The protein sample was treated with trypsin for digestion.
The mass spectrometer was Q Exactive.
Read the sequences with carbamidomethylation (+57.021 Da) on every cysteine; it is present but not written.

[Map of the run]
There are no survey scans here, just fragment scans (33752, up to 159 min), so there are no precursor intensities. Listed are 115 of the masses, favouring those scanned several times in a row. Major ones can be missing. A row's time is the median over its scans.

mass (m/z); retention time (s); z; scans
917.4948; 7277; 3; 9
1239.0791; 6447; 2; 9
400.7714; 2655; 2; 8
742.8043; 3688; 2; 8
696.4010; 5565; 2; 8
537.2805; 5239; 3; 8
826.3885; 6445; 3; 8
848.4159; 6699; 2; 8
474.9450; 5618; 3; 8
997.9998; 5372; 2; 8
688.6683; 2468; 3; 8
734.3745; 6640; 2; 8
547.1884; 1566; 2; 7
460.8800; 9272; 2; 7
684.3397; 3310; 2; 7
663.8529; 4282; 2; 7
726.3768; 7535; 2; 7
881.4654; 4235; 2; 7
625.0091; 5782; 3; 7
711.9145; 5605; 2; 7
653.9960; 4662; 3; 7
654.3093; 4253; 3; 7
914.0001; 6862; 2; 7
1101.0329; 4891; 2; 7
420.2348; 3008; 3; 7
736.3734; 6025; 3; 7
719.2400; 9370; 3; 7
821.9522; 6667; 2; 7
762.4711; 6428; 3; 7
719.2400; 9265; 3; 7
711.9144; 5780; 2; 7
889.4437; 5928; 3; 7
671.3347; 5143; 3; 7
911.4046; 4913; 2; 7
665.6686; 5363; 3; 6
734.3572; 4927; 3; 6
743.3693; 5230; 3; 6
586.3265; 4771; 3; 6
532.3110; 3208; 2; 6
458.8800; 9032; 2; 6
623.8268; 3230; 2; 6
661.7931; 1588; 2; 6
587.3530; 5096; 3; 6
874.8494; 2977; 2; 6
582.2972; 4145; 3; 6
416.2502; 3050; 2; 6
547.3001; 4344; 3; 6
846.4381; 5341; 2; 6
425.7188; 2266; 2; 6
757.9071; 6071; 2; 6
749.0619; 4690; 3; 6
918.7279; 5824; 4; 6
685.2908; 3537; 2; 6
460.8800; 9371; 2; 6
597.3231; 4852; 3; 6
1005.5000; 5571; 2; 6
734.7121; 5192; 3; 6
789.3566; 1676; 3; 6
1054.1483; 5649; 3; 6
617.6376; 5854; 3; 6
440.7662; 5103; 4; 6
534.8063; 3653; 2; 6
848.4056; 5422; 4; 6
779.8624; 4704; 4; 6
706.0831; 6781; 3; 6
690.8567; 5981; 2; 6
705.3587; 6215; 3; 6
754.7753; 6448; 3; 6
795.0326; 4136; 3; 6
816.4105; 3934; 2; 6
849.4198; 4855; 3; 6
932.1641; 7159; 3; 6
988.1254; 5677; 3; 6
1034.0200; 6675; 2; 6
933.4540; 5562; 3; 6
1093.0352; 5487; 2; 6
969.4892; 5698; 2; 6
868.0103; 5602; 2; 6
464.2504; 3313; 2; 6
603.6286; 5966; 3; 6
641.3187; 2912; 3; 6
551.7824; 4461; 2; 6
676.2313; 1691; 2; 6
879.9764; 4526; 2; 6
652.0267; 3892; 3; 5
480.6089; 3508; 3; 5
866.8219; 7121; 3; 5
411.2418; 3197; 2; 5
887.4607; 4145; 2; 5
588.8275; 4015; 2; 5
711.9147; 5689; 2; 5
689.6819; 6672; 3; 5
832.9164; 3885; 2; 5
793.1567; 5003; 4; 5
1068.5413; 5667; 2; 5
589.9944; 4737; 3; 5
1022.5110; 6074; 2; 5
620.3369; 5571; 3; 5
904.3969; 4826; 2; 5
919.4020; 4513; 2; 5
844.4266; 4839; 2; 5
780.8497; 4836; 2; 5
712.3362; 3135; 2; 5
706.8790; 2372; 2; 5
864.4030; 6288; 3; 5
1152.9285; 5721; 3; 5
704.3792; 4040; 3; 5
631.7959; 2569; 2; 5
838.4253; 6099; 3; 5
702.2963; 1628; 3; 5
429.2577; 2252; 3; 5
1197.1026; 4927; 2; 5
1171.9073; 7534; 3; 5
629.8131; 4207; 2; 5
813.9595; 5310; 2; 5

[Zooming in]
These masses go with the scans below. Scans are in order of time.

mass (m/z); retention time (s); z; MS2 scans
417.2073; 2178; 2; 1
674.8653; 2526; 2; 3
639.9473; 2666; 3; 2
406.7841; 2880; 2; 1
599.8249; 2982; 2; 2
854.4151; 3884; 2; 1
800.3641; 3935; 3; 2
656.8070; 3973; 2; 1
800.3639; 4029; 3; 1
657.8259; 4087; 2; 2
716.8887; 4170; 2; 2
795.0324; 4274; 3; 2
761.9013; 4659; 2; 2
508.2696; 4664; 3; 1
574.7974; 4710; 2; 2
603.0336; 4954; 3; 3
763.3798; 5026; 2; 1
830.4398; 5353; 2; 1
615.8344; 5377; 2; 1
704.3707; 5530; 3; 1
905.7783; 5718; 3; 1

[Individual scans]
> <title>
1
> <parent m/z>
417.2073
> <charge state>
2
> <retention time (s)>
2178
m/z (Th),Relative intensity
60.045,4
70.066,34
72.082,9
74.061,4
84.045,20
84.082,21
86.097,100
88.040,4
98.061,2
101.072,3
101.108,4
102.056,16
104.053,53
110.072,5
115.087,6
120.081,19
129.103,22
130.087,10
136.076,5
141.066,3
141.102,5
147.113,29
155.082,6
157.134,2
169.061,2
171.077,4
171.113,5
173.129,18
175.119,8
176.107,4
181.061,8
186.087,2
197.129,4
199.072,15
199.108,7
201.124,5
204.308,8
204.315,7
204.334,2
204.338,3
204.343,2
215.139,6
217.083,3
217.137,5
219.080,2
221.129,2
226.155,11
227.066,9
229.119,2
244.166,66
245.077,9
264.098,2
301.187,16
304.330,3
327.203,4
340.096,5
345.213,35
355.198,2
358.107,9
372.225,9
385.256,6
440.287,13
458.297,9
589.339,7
Interpreted peaks: y1+ +K = 147.113 | y2+ +P = 244.166 | y3+ +T = 345.213 | y4+ +L = 458.297 | y5+ +M = 589.339 | b2+ +ED = 245.077 | y1-H2O+ = 129.103 | y1-NH3+ = 130.087 | y2-H2O+ = 226.155 | y3-H2O+ = 327.203 | y4-H2O+ = 440.287 | b2-H2O+ = 227.066 | b3-H2O+ = 358.107 | a1+ = 102.056 | a2+ = 217.083 | int TP-CO = 171.113 | int LT-H2O = 197.129 | int TP = 199.108 | int LT = 215.139 | imm(P) = 70.066 | imm(T) = 74.061 | imm(E-H2O) = 84.045 | imm(K-NH3) = 84.082 | imm(L/I) = 86.097 | imm(D) = 88.040 | imm(K) = 101.108 | imm(M) = 104.053
Candidates, best first: {"EDMLTPK": "high"}

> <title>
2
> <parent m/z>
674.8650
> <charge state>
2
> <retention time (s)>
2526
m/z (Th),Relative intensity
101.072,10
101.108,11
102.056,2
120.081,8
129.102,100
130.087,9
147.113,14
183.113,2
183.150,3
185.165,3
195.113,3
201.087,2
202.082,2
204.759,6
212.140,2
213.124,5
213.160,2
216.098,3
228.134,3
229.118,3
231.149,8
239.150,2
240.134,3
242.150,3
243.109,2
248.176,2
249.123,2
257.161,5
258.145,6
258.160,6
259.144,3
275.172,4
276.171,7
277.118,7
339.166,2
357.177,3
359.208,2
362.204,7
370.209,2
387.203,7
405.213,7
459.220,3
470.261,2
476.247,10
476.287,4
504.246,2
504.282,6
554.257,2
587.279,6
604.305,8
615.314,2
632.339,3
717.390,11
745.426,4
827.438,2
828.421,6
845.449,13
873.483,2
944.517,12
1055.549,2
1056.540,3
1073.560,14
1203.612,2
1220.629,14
Interpreted peaks: y1+ +K = 147.113 | y2+ +Q = 275.172 | y3+ +S = 362.204 | y4+ +N = 476.247 | y5+ +Q = 604.305 | y6+ +L = 717.390 | y7+ +Q = 845.449 | y8+ +V = 944.517 | y9+ +E = 1073.560 | y10+ +F = 1220.629 | b2+ +KF = 276.171 | b3+ +E = 405.213 | b4+ +V = 504.282 | b5+ +Q = 632.339 | b6+ +L = 745.426 | b7+ +Q = 873.483 | y1-H2O+ = 129.102 | y1-NH3+ = 130.087 | y2-H2O+ = 257.161 | y2-NH3+ = 258.145 | y4-NH3+ = 459.220 | y5-NH3+ = 587.279 | y7-H2O+ = 827.438 | y7-NH3+ = 828.421 | y9-H2O+ = 1055.549 | y10-NH3+ = 1203.612 | b2-H2O+ = 258.160 | b2-NH3+ = 259.144 | b3-H2O+ = 387.203 | b5-NH3+ = 615.314 | b9-H2O+ = 1056.540 | a1+ = 101.108 | a2+ = 248.176 | a4+ = 476.287 | int NS = 202.082 | int SQ = 216.098 | int VQ = 228.134 | int EV = 229.118 | int QL = 242.150 | int QN = 243.109 | int FE-CO = 249.123 | int FE = 277.118 | int EVQ-H2O = 339.166 | int EVQ = 357.177 | int QLQ = 370.209 | int EVQL = 470.261 | int FEVQ = 504.246 | imm(Q) = 101.072 | imm(E) = 102.056 | imm(F) = 120.081
Candidates, best first: {"KFEVQLQNSQK": "very high"}

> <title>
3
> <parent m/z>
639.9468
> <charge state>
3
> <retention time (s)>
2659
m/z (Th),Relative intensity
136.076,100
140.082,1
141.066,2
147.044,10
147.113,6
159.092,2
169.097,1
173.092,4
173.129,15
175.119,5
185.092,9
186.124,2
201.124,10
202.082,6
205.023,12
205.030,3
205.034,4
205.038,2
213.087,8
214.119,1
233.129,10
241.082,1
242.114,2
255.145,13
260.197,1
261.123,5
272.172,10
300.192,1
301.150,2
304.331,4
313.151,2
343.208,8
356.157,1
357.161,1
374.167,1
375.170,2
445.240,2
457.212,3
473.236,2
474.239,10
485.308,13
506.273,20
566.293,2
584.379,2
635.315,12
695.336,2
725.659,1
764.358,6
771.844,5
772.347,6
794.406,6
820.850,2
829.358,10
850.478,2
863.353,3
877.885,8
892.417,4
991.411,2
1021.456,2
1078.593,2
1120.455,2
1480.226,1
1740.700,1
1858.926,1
Interpreted peaks: y1+ +R = 175.119 | y2+ +P = 272.172 | y3+ +A = 343.208 | y4+ +Y = 506.273 | y5+ +E = 635.315 | y6+ +E = 764.358 | y7+ +Q = 892.417 | y8+ +E = 1021.456 | y12++ = 771.844 | y13++ +D = 829.358 | y14++ +P = 877.885 | b2+ +YP = 261.123 | y2-NH3+ = 255.145 | y6-NH3++ = 374.167 | y13-NH3++ = 820.850 | b14-H2O++ = 863.353 | a2+ = 233.129 | int AP = 169.097 | int PD-CO = 185.092 | int PD = 213.087 | imm(Y) = 136.076 | y12++ isotope = 772.347
Candidates, best first: {"YPDSDRYEQEEYAPR": "very high"}

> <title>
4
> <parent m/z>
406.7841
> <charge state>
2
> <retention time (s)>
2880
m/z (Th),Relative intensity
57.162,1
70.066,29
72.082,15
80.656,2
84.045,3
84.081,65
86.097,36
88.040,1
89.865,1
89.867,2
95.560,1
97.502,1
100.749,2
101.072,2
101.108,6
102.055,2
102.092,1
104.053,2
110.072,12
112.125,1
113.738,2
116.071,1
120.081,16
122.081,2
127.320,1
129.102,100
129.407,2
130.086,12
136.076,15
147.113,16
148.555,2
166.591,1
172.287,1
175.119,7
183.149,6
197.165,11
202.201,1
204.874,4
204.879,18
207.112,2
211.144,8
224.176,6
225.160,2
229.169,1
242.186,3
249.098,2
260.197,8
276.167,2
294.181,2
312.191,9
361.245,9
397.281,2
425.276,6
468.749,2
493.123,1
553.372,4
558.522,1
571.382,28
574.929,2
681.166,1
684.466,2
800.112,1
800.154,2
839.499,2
Interpreted peaks: none made
Candidates, best first: none found

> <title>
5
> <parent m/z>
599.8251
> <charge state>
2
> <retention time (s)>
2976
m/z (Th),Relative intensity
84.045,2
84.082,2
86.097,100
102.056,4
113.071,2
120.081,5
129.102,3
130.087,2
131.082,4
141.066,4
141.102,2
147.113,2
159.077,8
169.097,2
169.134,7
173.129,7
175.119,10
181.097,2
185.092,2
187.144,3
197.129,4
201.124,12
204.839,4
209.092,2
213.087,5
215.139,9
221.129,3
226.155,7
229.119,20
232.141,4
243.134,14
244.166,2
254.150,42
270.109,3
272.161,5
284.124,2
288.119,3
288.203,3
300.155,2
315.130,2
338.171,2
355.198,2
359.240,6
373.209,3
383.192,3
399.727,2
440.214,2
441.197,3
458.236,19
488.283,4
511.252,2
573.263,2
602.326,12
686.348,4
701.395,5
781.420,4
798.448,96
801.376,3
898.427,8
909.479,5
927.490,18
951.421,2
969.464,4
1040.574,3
Interpreted peaks: y1+ +R = 175.119 | y2+ +I = 288.203 | y3+ +A = 359.240 | y4+ +E = 488.283 | y5+ +N = 602.326 | y6+ +V = 701.395 | y7+ +P = 798.448 | y7++ = 399.727 | y8+ +E = 927.490 | y9+ +I = 1040.574 | b2+ +GT = 159.077 | b3+ +I = 272.161 | y7-NH3+ = 781.420 | y8-H2O+ = 909.479 | b2-H2O+ = 141.066 | b3-H2O+ = 254.150 | b4-H2O+ = 383.192 | a2+ = 131.082 | a3+ = 244.166 | int PV-CO = 169.134 | int TI-CO = 187.144 | int PV = 197.129 | int TI = 215.139 | int IE = 243.134 | int NEA = 315.130 | int EPVN = 440.214 | int PVNEA = 511.252 | imm(E-H2O) = 84.045 | imm(L/I) = 86.097 | imm(E) = 102.056
Candidates, best first: {"GTIEPVNEAIR": "very high"}

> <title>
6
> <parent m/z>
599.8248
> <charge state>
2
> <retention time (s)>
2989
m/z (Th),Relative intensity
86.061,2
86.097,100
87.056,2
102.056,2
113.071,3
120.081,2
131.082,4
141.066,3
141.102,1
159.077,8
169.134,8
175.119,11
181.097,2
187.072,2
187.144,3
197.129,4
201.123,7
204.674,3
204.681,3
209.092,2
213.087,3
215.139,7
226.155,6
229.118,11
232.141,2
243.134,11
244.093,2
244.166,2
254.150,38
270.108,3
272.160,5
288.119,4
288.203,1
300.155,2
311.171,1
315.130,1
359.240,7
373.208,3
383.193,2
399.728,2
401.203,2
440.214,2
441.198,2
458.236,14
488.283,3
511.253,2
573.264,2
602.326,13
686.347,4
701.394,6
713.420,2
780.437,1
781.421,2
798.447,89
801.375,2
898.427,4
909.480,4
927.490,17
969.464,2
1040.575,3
The same precursor as scan 5 and at about the same time. The peaks in common include scan 5's y3+, y4+, y5+, y6+, y7+, y7++, y8+ and y9+.
Interpreted peaks: y1+ +R = 175.119 | y2+ +I = 288.203 | y3+ +A = 359.240 | y4+ +E = 488.283 | y5+ +N = 602.326 | y6+ +V = 701.394 | y7+ +P = 798.447 | y7++ = 399.728 | y8+ +E = 927.490 | y9+ +I = 1040.575 | b2+ +GT = 159.077 | b3+ +I = 272.160 | b4+ +E = 401.203 | y7-H2O+ = 780.437 | y7-NH3+ = 781.421 | y8-H2O+ = 909.480 | b2-H2O+ = 141.066 | b3-H2O+ = 254.150 | b4-H2O+ = 383.193 | a2+ = 131.082 | a3+ = 244.166 | a4+ = 373.208 | int PV-CO = 169.134 | int TI-CO = 187.144 | int PV = 197.129 | int TI = 215.139 | int IE = 243.134 | int NE = 244.093 | int PVN = 311.171 | int NEA = 315.130 | int EPVN = 440.214 | int PVNEA = 511.253 | imm(L/I) = 86.097 | imm(N) = 87.056 | imm(E) = 102.056
Candidates, best first: {"GTIEPVNEAIR": "very high"}

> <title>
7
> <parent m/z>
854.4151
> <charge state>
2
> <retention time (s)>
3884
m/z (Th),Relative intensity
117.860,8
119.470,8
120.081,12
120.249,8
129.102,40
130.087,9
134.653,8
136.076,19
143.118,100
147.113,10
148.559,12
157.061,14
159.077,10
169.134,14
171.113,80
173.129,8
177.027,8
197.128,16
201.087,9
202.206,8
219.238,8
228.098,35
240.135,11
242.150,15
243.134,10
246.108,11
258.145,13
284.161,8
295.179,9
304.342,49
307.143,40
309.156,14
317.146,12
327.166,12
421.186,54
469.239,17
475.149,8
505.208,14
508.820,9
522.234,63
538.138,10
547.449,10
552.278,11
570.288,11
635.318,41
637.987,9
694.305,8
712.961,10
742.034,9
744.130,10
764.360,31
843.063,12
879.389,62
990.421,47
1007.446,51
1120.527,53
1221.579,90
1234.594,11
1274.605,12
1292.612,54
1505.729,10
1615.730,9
Interpreted peaks: y1+ +K = 147.113 | y2+ +C = 307.143 | y3+ +N = 421.186 | y4+ +T = 522.234 | y5+ +L = 635.318 | y6+ +E = 764.360 | y7+ +D = 879.389 | y8+ +Q = 1007.446 | y9+ +L = 1120.527 | y10+ +T = 1221.579 | y11+ +A = 1292.612 | b2+ +GL = 171.113 | b3+ +S = 258.145 | y1-H2O+ = 129.102 | y1-NH3+ = 130.087 | y4-NH3+ = 505.208 | y8-NH3+ = 990.421 | y11-H2O+ = 1274.605 | b3-H2O+ = 240.135 | b4-H2O+ = 327.166 | b6-H2O+ = 469.239 | b7-H2O+ = 570.288 | a2+ = 143.118 | int SA = 159.077 | int SSA-H2O = 228.098 | int LQ = 242.150 | int EL = 243.134 | int SSA = 246.108 | int SSAA = 317.146
Candidates, best first: {"GLSSAATLQDELTNCK": "very high"}

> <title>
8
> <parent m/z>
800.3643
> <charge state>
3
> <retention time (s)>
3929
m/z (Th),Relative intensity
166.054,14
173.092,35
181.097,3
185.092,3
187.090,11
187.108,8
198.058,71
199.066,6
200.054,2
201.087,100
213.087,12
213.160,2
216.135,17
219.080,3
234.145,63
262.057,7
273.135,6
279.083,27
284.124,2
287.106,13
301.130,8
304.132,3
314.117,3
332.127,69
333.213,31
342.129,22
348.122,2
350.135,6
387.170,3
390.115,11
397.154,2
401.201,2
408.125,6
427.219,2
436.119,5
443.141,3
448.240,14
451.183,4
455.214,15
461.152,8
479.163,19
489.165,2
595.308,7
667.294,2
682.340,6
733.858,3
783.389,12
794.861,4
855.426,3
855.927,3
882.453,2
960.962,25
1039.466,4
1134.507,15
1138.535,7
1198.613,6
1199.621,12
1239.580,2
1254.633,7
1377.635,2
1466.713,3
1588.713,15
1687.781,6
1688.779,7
Interpreted peaks: y2+ +SK = 234.145 | y3+ +V = 333.213 | y4+ +D = 448.240 | y5+ +F = 595.308 | y6+ +S = 682.340 | y7+ +T = 783.389 | y8+ +V = 882.453 | y11+ +RSE = 1254.633 | y13+ +PD = 1466.713 | y13++ = 733.858 | y17++ = 960.962 | b2+ +AE = 201.087 | b3+ +M = 332.127 | b4+ +M(+15.99) = 479.163 | y2-H2O+ = 216.135 | b3-H2O+ = 314.117 | b4-H2O+ = 461.152 | a2+ = 173.092 | a3+ = 304.132 | int PD-CO = 185.092 | int VS = 187.108 | int PD = 213.087 | int MM(+15.99) = 279.083 | int PDE = 342.129 | int SFD = 350.135 | int EMM(+15.99)-H2O = 390.115 | int EMM(+15.99) = 408.125 | int TSFD = 451.183 | int PDEL = 455.214 | int M(+15.99)PDE = 489.165 | int PDELPD = 667.294
Candidates, best first: {"AEMM(+15.99)PDELPDRSEVTSFDVSK": "high"}

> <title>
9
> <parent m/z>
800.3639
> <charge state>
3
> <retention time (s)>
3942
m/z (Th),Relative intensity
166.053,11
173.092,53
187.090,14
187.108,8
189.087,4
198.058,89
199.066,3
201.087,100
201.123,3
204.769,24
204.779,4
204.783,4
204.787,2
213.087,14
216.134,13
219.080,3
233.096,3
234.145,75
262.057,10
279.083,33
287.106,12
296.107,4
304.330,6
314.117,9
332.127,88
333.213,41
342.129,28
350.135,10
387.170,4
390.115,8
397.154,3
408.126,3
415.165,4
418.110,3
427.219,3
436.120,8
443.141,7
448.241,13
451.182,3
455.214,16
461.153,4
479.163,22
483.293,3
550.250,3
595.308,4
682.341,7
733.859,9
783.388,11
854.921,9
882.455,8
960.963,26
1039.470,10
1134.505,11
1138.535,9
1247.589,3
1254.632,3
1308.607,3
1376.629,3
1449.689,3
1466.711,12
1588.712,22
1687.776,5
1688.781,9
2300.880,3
Same precursor as scan 8 and at about the same time. The peaks in common include scan 8's y5+, y6+, y7+, y8+, y11+, y13+, y13++ and y17++.
Interpreted peaks: y2+ +SK = 234.145 | y3+ +V = 333.213 | y4+ +D = 448.241 | y5+ +F = 595.308 | y6+ +S = 682.341 | y7+ +T = 783.388 | y8+ +V = 882.455 | y11+ +RSE = 1254.632 | y13+ +PD = 1466.711 | y13++ = 733.859 | y15++ +EL = 854.921 | y17++ +PD = 960.963 | b2+ +AE = 201.087 | b3+ +M = 332.127 | b4+ +M(+15.99) = 479.163 | y2-H2O+ = 216.134 | y13-NH3+ = 1449.689 | b3-H2O+ = 314.117 | b4-CH4SO+ = 415.165 | b4-H2O+ = 461.153 | a2+ = 173.092 | int VS = 187.108 | int TS = 189.087 | int VT = 201.123 | int PD = 213.087 | int MM(+15.99) = 279.083 | int PDE = 342.129 | int SFD = 350.135 | int EMM(+15.99)-H2O = 390.115 | int EMM(+15.99) = 408.126 | int TSFD = 451.182 | int PDEL = 455.214
Candidates, best first: {"AEMM(+15.99)PDELPDRSEVTSFDVSK": "very high"}

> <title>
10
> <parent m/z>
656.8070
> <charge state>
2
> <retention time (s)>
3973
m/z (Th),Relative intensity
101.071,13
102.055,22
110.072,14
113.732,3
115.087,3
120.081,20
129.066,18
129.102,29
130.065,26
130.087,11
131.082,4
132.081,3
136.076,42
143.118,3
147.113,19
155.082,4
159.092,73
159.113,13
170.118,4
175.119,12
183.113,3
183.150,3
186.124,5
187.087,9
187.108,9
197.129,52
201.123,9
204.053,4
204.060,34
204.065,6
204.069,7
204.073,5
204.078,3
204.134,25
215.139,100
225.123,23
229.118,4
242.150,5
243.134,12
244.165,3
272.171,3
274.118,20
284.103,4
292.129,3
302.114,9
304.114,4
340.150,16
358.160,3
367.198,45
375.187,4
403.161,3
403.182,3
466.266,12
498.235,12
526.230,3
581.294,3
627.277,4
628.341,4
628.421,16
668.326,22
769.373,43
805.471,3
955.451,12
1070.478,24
Interpreted peaks: y1+ +K = 147.113 | y2+ +G = 204.134 | y3+ +Y = 367.198 | y4+ +V = 466.266 | y5+ +D = 581.294 | y6+ +S = 668.326 | y7+ +T = 769.373 | y8+ +W = 955.451 | y9+ +D = 1070.478 | b2+ +EI = 243.134 | b3+ +D = 358.160 | y1-H2O+ = 129.102 | y1-NH3+ = 130.087 | y2-H2O+ = 186.124 | y2-NH3+ = 187.108 | b2-H2O+ = 225.123 | b3-H2O+ = 340.150 | b4-H2O+ = 526.230 | b5-H2O+ = 627.277 | a1+ = 102.055 | a2+ = 215.139 | int ID-CO = 201.123 | int ID = 229.118 | int DW-CO = 274.118 | int DW = 302.114 | int TSD = 304.114 | int DWT = 403.161 | int TSDV = 403.182 | imm(Y) = 136.076 | imm(W) = 159.092
Candidates, best first: {"EIDWTSDVYGK": "very high"}

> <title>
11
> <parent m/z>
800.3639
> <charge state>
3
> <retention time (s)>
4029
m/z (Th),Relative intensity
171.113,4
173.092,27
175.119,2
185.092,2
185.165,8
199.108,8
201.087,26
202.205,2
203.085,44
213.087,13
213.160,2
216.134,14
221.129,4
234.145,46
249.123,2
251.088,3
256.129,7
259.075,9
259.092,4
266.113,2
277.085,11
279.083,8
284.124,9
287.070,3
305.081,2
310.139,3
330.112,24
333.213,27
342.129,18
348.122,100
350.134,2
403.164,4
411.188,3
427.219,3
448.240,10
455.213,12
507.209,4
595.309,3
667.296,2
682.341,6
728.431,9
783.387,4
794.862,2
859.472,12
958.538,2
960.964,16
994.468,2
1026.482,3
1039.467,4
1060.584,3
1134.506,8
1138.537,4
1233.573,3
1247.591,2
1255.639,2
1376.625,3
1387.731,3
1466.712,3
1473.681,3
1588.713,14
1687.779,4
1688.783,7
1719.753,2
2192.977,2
Same precursor as scan 9. A modification may sit on another residue here, which would move the fragments between the two sites. The peaks in common include that scan's y2+, y3+, y4+, y5+, y6+, y7+, y13+ and y17++.
Interpreted peaks: y2+ +SK = 234.145 | y3+ +V = 333.213 | y4+ +D = 448.240 | y5+ +F = 595.309 | y6+ +S = 682.341 | y7+ +T = 783.387 | y13+ = 1466.712 | y17++ = 960.964 | y18++ +M = 1026.482 | b2+ +AE = 201.087 | b3+ +M(+15.99) = 348.122 | y2-H2O+ = 216.134 | y9-NH3+ = 994.468 | b3-CH4SO+ = 284.124 | b3-H2O+ = 330.112 | a2+ = 173.092 | int PD-CO = 185.092 | int PD = 213.087 | int M(+15.99)M-CO = 251.088 | int EM(+15.99)-H2O = 259.075 | int EM(+15.99) = 277.085 | int M(+15.99)M = 279.083 | int PDE = 342.129 | int SFD = 350.134 | int PDEL = 455.213 | int PDELPD = 667.296
Candidates, best first: {"AEM(+15.99)MPDELPDRSEVTSFDVSK": "very high"}

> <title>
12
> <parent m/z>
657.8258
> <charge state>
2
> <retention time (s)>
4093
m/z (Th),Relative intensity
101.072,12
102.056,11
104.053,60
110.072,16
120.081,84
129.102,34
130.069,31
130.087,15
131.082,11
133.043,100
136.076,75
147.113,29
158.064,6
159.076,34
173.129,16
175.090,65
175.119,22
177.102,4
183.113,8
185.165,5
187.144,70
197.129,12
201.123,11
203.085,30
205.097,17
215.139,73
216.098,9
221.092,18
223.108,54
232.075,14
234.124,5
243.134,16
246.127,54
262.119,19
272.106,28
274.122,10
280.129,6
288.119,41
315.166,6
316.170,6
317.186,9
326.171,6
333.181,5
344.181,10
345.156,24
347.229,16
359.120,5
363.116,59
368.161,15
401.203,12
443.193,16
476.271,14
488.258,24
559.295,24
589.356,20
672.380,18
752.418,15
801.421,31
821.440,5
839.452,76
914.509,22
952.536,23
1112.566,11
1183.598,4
Interpreted peaks: y1+ +K = 147.113 | y3+ +TV = 347.229 | y4+ +E = 476.271 | y5+ +L = 589.356 | y6+ +Y = 752.418 | y7+ +S = 839.452 | y8+ +I = 952.536 | y9+ +C = 1112.566 | y10+ +A = 1183.598 | b2+ +MA = 203.085 | b3+ +C = 363.116 | y1-H2O+ = 129.102 | y1-NH3+ = 130.087 | y7-H2O+ = 821.440 | a2+ = 175.090 | int LET-H2O = 326.171 | int LET = 344.181 | imm(E) = 102.056 | imm(M) = 104.053 | imm(C(cam)) = 133.043 | imm(Y) = 136.076
Candidates, best first: {"MACISYLETVK": "very high"}

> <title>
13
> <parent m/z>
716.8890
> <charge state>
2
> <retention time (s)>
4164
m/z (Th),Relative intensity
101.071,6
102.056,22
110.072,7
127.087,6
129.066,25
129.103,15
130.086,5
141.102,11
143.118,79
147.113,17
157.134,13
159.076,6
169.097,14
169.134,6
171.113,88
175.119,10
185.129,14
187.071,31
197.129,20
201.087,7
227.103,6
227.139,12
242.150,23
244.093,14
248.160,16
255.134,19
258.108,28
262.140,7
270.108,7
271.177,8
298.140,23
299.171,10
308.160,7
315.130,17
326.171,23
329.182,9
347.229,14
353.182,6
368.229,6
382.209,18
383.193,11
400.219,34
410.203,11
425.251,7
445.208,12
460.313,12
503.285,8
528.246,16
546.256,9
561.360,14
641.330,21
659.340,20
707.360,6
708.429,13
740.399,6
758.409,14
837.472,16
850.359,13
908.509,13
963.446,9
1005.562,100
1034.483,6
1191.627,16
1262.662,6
Interpreted peaks: y1+ +K = 147.113 | y2+ +T = 248.160 | y3+ +V = 347.229 | y4+ +I = 460.313 | y5+ +T = 561.360 | y6+ +F = 708.429 | y7+ +E = 837.472 | y8+ +A = 908.509 | y9+ +P = 1005.562 | y9++ = 503.285 | y11+ +GE = 1191.627 | y12+ +A = 1262.662 | b2+ +GL = 171.113 | b3+ +A = 242.150 | b4+ +G = 299.171 | y1-H2O+ = 129.103 | y1-NH3+ = 130.086 | b5-H2O+ = 410.203 | a2+ = 143.118 | a4+ = 271.177 | int AG-CO = 101.071 | int AG = 129.066 | int PA-CO = 141.102 | int LA-CO = 157.134 | int GE-CO = 159.076 | int PA = 169.097 | int LA = 185.129 | int GE = 187.071 | int AE = 201.087 | int EP = 227.103 | int AGE = 258.108 | int EPA = 298.140 | int PAEF = 445.208 | int PAEFT = 546.256 | int PAEFTI = 659.340 | imm(E) = 102.056
Candidates, best first: {"GLAGEPAEFTIVTK": "very high"}

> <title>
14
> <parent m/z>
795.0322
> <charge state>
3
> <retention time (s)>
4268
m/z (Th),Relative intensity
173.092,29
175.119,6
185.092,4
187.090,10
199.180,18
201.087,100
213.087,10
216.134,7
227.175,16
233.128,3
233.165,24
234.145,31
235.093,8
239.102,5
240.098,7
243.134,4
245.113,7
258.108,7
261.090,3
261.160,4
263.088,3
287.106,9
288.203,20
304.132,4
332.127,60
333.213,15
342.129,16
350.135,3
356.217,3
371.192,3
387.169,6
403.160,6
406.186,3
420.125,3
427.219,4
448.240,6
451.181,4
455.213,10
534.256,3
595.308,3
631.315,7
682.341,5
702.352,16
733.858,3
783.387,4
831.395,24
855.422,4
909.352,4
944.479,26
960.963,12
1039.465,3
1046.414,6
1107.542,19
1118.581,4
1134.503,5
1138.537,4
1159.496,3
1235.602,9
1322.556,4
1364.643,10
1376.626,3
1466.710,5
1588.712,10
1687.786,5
Against scan 9, the neutral mass is about 16.00 Da lighter. Shared peaks include that scan's y3+, y4+, y5+, y6+, y7+, y13+, y13++ and y17++.
Interpreted peaks: y2+ +SK = 234.145 | y3+ +V = 333.213 | y4+ +D = 448.240 | y5+ +F = 595.308 | y6+ +S = 682.341 | y7+ +T = 783.387 | y13+ = 1466.710 | y13++ = 733.858 | y17++ = 960.963 | b2+ +AE = 201.087 | b3+ +M = 332.127 | y2-H2O+ = 216.134 | a2+ = 173.092 | a3+ = 304.132 | int PD-CO = 185.092 | int PD = 213.087 | int MM-CO = 235.093 | int EL = 243.134 | int EM = 261.090 | int MM = 263.088 | int PDE = 342.129 | int SFD = 350.135 | int TSFD = 451.181 | int PDEL = 455.213
Candidates, best first: {"AEMMPDELPDRSEVTSFDVSK": "very high"}

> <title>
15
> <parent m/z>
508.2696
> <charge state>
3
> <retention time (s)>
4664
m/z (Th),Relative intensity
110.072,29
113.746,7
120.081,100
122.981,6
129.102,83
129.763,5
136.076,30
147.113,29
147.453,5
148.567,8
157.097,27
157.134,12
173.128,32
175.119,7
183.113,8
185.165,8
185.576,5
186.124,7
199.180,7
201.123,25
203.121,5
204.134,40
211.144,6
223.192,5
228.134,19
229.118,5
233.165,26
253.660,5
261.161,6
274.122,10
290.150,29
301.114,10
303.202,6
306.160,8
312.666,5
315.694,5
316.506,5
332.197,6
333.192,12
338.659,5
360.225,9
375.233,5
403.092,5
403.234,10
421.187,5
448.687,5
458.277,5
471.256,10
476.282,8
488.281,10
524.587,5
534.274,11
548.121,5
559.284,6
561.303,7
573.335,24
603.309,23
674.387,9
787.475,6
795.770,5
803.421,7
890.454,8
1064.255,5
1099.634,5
Interpreted peaks: y1+ +K = 147.113 | y2+ +G = 204.134 | y3+ +V = 303.202 | y4+ +G = 360.225 | y5+ +Q = 488.281 | y6+ +D = 603.309 | y8+ +SL = 803.421 | y9+ +S = 890.454 | b2+ +IF = 261.161 | b3+ +A = 332.197 | b4+ +A = 403.234 | b5+ +M = 534.274 | y1-H2O+ = 129.102 | y2-H2O+ = 186.124 | y5-NH3+ = 471.256 | a2+ = 233.165 | int AAM = 274.122 | int FAA = 290.150 | int DQG = 301.114 | int FAAM = 421.187 | imm(F) = 120.081
Candidates, best first: {"IFAAMVSSLDQGVGK": "very high"}

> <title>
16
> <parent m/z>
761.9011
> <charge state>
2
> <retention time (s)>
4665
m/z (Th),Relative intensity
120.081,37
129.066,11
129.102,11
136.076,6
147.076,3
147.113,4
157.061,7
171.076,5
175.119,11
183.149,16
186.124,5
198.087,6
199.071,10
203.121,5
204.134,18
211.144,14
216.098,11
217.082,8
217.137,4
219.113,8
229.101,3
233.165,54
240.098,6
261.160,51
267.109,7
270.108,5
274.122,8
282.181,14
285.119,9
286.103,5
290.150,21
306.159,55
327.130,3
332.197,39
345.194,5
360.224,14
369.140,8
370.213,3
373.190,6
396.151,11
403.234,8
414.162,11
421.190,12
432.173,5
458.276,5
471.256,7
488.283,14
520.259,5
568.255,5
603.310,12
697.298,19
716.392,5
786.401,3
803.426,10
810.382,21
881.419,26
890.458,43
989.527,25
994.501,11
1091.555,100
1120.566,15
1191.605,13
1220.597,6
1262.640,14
Same neutral mass as scan 15, in a different charge state and at about the same time. Shared peaks include that scan's b4+, y1+, y2+, y4+, y5+, y6+, y8+ and y9+.
Interpreted peaks: y1+ +K = 147.113 | y2+ +G = 204.134 | y4+ +GV = 360.224 | y5+ +Q = 488.283 | y6+ +D = 603.310 | y7+ +L = 716.392 | y8+ +S = 803.426 | y9+ +S = 890.458 | y10+ +V = 989.527 | y11+ +M = 1120.566 | y12+ +A = 1191.605 | y13+ +A = 1262.640 | b2+ +IF = 261.160 | b3+ +A = 332.197 | b4+ +A = 403.234 | b12+ = 1220.597 | y1-H2O+ = 129.102 | y2-H2O+ = 186.124 | y5-NH3+ = 471.256 | y8-NH3+ = 786.401 | a2+ = 233.165 | int FA = 219.113 | int AAM = 274.122 | int FAA = 290.150 | int AAMV = 373.190 | int FAAM = 421.190 | imm(F) = 120.081
Candidates, best first: {"IFAAMVSSLDQGVGK": "very high"}
Probably co-isolated: AGSSEPLAIEFDMR (2+), giving b2+ = 129.066 | y1+ = 175.119 | b3+ = 216.098 | y2+ = 306.159 | b5+ = 432.173 | y4+ = 568.255 | y5+ = 697.298 | y6+ = 810.382 | y7+ = 881.419 | y8+ = 994.501 | y9+ = 1091.555

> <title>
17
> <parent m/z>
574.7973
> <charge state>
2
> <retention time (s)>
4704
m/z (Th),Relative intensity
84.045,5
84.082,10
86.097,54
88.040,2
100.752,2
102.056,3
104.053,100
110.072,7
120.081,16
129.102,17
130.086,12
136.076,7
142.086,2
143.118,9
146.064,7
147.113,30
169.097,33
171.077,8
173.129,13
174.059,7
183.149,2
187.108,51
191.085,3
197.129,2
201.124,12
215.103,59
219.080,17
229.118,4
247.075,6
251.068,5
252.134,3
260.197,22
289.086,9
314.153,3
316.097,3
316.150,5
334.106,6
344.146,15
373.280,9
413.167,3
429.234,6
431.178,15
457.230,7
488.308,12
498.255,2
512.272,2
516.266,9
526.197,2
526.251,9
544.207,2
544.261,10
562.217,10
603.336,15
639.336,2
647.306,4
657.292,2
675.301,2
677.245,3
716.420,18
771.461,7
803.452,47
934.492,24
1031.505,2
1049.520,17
Interpreted peaks: y1+ +K = 147.113 | y2+ +I = 260.197 | y3+ +I = 373.280 | y4+ +D = 488.308 | y5+ +D = 603.336 | y6+ +L = 716.420 | y7+ +S = 803.452 | y8+ +M = 934.492 | y9+ +D = 1049.520 | b2+ +VD = 215.103 | y1-H2O+ = 129.102 | y1-NH3+ = 130.086 | y9-H2O+ = 1031.505 | a2+ = 187.108 | int SL-CO = 173.129 | int MS-CO = 191.085 | int SL = 201.124 | int MS = 219.080 | int LD = 229.118 | int DM = 247.075 | int DMS-H2O = 316.097 | int SLD = 316.150 | int DMS = 334.106 | int LDD = 344.146 | int SLDD = 431.178 | int LDDI = 457.230 | imm(K-NH3) = 84.082 | imm(L/I) = 86.097 | imm(D) = 88.040 | imm(M) = 104.053
Candidates, best first: {"VDMSLDDIIK": "very high"}

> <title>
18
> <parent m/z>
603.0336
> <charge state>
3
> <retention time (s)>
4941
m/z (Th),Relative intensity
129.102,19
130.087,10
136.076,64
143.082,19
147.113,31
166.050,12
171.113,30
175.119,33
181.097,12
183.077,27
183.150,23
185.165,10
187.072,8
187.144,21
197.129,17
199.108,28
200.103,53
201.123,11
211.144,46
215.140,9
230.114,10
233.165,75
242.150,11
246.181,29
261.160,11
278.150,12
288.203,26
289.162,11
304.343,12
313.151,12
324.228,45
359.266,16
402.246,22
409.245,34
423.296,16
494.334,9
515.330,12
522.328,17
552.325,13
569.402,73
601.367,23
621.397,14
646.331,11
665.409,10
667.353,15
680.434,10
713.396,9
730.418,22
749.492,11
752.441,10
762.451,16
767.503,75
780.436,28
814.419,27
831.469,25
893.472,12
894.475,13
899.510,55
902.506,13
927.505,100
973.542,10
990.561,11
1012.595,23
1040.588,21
Interpreted peaks: y1+ +K = 147.113 | y2+ +V = 246.181 | y3+ +I = 359.266 | y5+ +PL = 569.402 | y7+ +PT = 767.503 | b2+ +FL = 261.160 | b7+ = 814.419 | b8+ +L = 927.505 | b9+ +I = 1040.588 | y1-H2O+ = 129.102 | y1-NH3+ = 130.087 | y7-H2O+ = 749.492 | a2+ = 233.165 | a8+ = 899.510 | a9+ = 1012.595 | int LIP = 324.228 | int IPTP = 409.245 | int PLIV = 423.296 | int PTPLI = 522.328 | int PTPLIV = 621.397
Candidates, best first: {"FLD(+14.02)NRPGLIPTPLIVK": "low", "FLDNR(+14.02)PGLIPTPLIVK": "very low"}
Same sequence; the site is what is uncertain.

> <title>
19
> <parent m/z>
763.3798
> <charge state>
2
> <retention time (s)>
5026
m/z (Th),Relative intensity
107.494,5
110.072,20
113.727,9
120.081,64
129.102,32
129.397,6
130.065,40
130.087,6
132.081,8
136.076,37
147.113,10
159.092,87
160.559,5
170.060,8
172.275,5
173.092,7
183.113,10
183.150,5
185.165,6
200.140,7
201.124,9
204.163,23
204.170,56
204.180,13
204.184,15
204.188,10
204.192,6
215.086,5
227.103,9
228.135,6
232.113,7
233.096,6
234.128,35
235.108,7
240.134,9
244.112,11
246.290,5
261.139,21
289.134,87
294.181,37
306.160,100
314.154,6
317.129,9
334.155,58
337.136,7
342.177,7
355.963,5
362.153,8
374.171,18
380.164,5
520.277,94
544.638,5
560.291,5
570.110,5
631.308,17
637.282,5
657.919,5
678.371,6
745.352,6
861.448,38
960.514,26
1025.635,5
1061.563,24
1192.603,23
Interpreted peaks: y1+ +K = 147.113 | y2+ +F = 294.181 | y4+ +PE = 520.277 | y7+ +VNQ = 861.448 | y8+ +V = 960.514 | y9+ +T = 1061.563 | y10+ +M = 1192.603 | b2+ +WF = 334.155 | y1-H2O+ = 129.102 | y1-NH3+ = 130.087 | y5-NH3+ = 631.308 | y6-NH3+ = 745.352 | a2+ = 306.160 | int TV-H2O = 183.113 | int TV = 201.124 | int MT-H2O = 215.086 | int PE = 227.103 | int MT = 233.096 | int VNQ = 342.177 | int FMT-H2O = 362.153 | int PEF = 374.171 | int FMT = 380.164 | imm(F) = 120.081 | imm(W) = 159.092
Candidates, best first: {"WFMTVVNQPEFK": "very high"}

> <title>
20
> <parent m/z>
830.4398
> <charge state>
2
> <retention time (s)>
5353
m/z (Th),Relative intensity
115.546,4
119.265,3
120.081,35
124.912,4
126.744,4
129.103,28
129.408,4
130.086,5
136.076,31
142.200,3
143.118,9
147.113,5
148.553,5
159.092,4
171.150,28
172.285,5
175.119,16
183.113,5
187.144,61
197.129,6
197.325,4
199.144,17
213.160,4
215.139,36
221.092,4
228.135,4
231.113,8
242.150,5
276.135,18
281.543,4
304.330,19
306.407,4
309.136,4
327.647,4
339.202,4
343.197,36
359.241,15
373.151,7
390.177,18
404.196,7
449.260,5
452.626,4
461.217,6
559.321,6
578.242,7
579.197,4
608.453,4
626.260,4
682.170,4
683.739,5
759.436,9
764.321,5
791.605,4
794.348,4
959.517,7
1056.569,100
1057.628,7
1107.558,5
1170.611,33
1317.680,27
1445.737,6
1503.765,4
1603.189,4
Interpreted peaks: y1+ +R = 175.119 | y3+ +AL = 359.241 | y5+ +AE = 559.321 | y7+ +TV = 759.436 | y9+ +EA = 959.517 | y10+ +P = 1056.569 | y11+ +N = 1170.611 | y12+ +F = 1317.680 | y13+ +Q = 1445.737 | b2+ +TI = 215.139 | b3+ +Q = 343.197 | b2-H2O+ = 197.129 | a2+ = 187.144 | int IQ = 242.150 | int QF = 276.135 | int QFN = 390.177 | imm(F) = 120.081
Candidates, best first: {"TIQFNPEATVAEALR": "very high"}

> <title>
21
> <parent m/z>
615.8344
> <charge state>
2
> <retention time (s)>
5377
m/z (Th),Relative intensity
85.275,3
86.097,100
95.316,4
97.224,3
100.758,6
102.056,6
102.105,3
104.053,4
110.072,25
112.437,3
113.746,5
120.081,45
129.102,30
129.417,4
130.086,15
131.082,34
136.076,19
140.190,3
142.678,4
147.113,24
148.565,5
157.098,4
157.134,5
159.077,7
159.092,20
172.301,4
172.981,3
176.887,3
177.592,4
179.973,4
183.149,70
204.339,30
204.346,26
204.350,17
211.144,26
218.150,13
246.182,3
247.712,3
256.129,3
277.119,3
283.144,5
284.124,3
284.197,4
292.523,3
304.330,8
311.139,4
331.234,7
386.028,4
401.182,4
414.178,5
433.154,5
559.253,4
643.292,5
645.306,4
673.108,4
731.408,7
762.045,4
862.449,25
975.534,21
Interpreted peaks: y1+ +K = 147.113 | y2+ +A = 218.150 | y3+ +L = 331.234 | y6+ +DWV = 731.408 | y7+ +M = 862.449 | y8+ +L = 975.534 | b2+ +SA = 159.077 | b3+ +P = 256.129 | y1-H2O+ = 129.102 | y1-NH3+ = 130.086 | a2+ = 131.082 | int VLA = 284.197 | int DWV = 401.182 | int MDW = 433.154 | int PLMDW = 643.292 | imm(L/I) = 86.097 | imm(M) = 104.053 | imm(W) = 159.092
Candidates, best first: {"SAPLMDWVLAK": "moderate"}

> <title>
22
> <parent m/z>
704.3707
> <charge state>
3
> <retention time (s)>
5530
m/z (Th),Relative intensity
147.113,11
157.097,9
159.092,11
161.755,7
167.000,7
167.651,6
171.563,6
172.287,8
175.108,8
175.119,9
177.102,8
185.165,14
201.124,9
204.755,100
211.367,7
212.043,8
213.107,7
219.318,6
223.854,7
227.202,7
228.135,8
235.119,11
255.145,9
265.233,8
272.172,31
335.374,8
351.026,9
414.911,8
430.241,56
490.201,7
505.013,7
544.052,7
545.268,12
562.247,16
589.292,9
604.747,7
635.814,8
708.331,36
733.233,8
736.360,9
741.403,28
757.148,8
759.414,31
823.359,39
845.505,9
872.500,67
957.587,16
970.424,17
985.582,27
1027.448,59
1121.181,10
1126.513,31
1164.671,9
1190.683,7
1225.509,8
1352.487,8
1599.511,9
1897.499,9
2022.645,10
Interpreted peaks: y1+ +R = 175.119 | y2+ +P = 272.172 | y4+ +GT = 430.241 | y5+ +D = 545.268 | y6+ +Y = 708.331 | y7+ +D = 823.359 | y8+ +F = 970.424 | y9+ +G = 1027.448 | y10+ +V = 1126.513 | b7+ = 759.414 | b8+ +L = 872.500 | b9+ +I = 985.582 | y2-NH3+ = 255.145 | b7-H2O+ = 741.403 | a9+ = 957.587 | int VG = 157.097 | int IS = 201.124
Candidates, best first: {"RPFGISTLIVGFDYDGTPR": "very high"}

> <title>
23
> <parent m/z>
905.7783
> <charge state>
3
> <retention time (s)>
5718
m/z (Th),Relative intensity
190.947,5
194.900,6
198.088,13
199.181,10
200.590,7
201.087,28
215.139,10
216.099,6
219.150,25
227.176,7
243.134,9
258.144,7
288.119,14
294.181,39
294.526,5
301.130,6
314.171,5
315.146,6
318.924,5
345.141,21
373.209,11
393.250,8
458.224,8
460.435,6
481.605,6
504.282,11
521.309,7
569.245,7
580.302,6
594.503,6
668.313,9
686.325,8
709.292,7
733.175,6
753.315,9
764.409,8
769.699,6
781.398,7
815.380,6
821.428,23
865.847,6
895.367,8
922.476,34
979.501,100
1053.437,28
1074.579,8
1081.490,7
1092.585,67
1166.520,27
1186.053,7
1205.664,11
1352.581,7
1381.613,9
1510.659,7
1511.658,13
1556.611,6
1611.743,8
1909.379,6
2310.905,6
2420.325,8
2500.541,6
Interpreted peaks: y2+ +FK = 294.181 | y3+ +V = 393.250 | y4+ +Q = 521.309 | y6+ +GW = 764.409 | y7+ +G = 821.428 | y8+ +T = 922.476 | y9+ +G = 979.501 | y10+ +I = 1092.585 | y11+ +I = 1205.664 | b8+ = 753.315 | b10+ +NW = 1053.437 | b11+ +L = 1166.520 | b14+ +GSA = 1381.613 | b15+ +E = 1510.659 | y4-NH3+ = 504.282 | y10-H2O+ = 1074.579 | int GSA-H2O = 198.088 | int II-CO = 199.181 | int AE = 201.087 | int EI-CO = 215.139 | int GSA = 216.099 | int II = 227.176 | int EI = 243.134 | int LGS = 258.144 | int SAE = 288.119 | int NW = 301.130 | int AEI = 314.171 | int WQ = 315.146 | int GSAE = 345.141
Candidates, best first: {"SAPTHGSDNWLGSAEIIGTGGWQVFK": "very high"}

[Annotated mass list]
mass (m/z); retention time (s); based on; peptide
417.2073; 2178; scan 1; EDMLTPK
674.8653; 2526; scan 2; KFEVQLQNSQK
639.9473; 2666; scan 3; YPDSDRYEQEEYAPR
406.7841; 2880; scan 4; not assigned
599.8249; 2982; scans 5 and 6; GTIEPVNEAIR
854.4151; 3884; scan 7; GLSSAATLQDELTNCK
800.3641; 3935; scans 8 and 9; AEMM(+15.99)PDELPDRSEVTSFDVSK
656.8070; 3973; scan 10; EIDWTSDVYGK
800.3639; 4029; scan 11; AEM(+15.99)MPDELPDRSEVTSFDVSK
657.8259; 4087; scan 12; MACISYLETVK
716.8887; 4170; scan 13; GLAGEPAEFTIVTK
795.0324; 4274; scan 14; AEMMPDELPDRSEVTSFDVSK
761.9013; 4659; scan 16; IFAAMVSSLDQGVGK
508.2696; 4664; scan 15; IFAAMVSSLDQGVGK
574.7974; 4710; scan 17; VDMSLDDIIK
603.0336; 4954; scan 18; FLD(+14.02)NRPGLIPTPLIVK (only a guess)
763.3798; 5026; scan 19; WFMTVVNQPEFK
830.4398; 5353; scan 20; TIQFNPEATVAEALR
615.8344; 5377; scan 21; SAPLMDWVLAK (uncertain)
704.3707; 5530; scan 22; RPFGISTLIVGFDYDGTPR
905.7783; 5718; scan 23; SAPTHGSDNWLGSAEIIGTGGWQVFK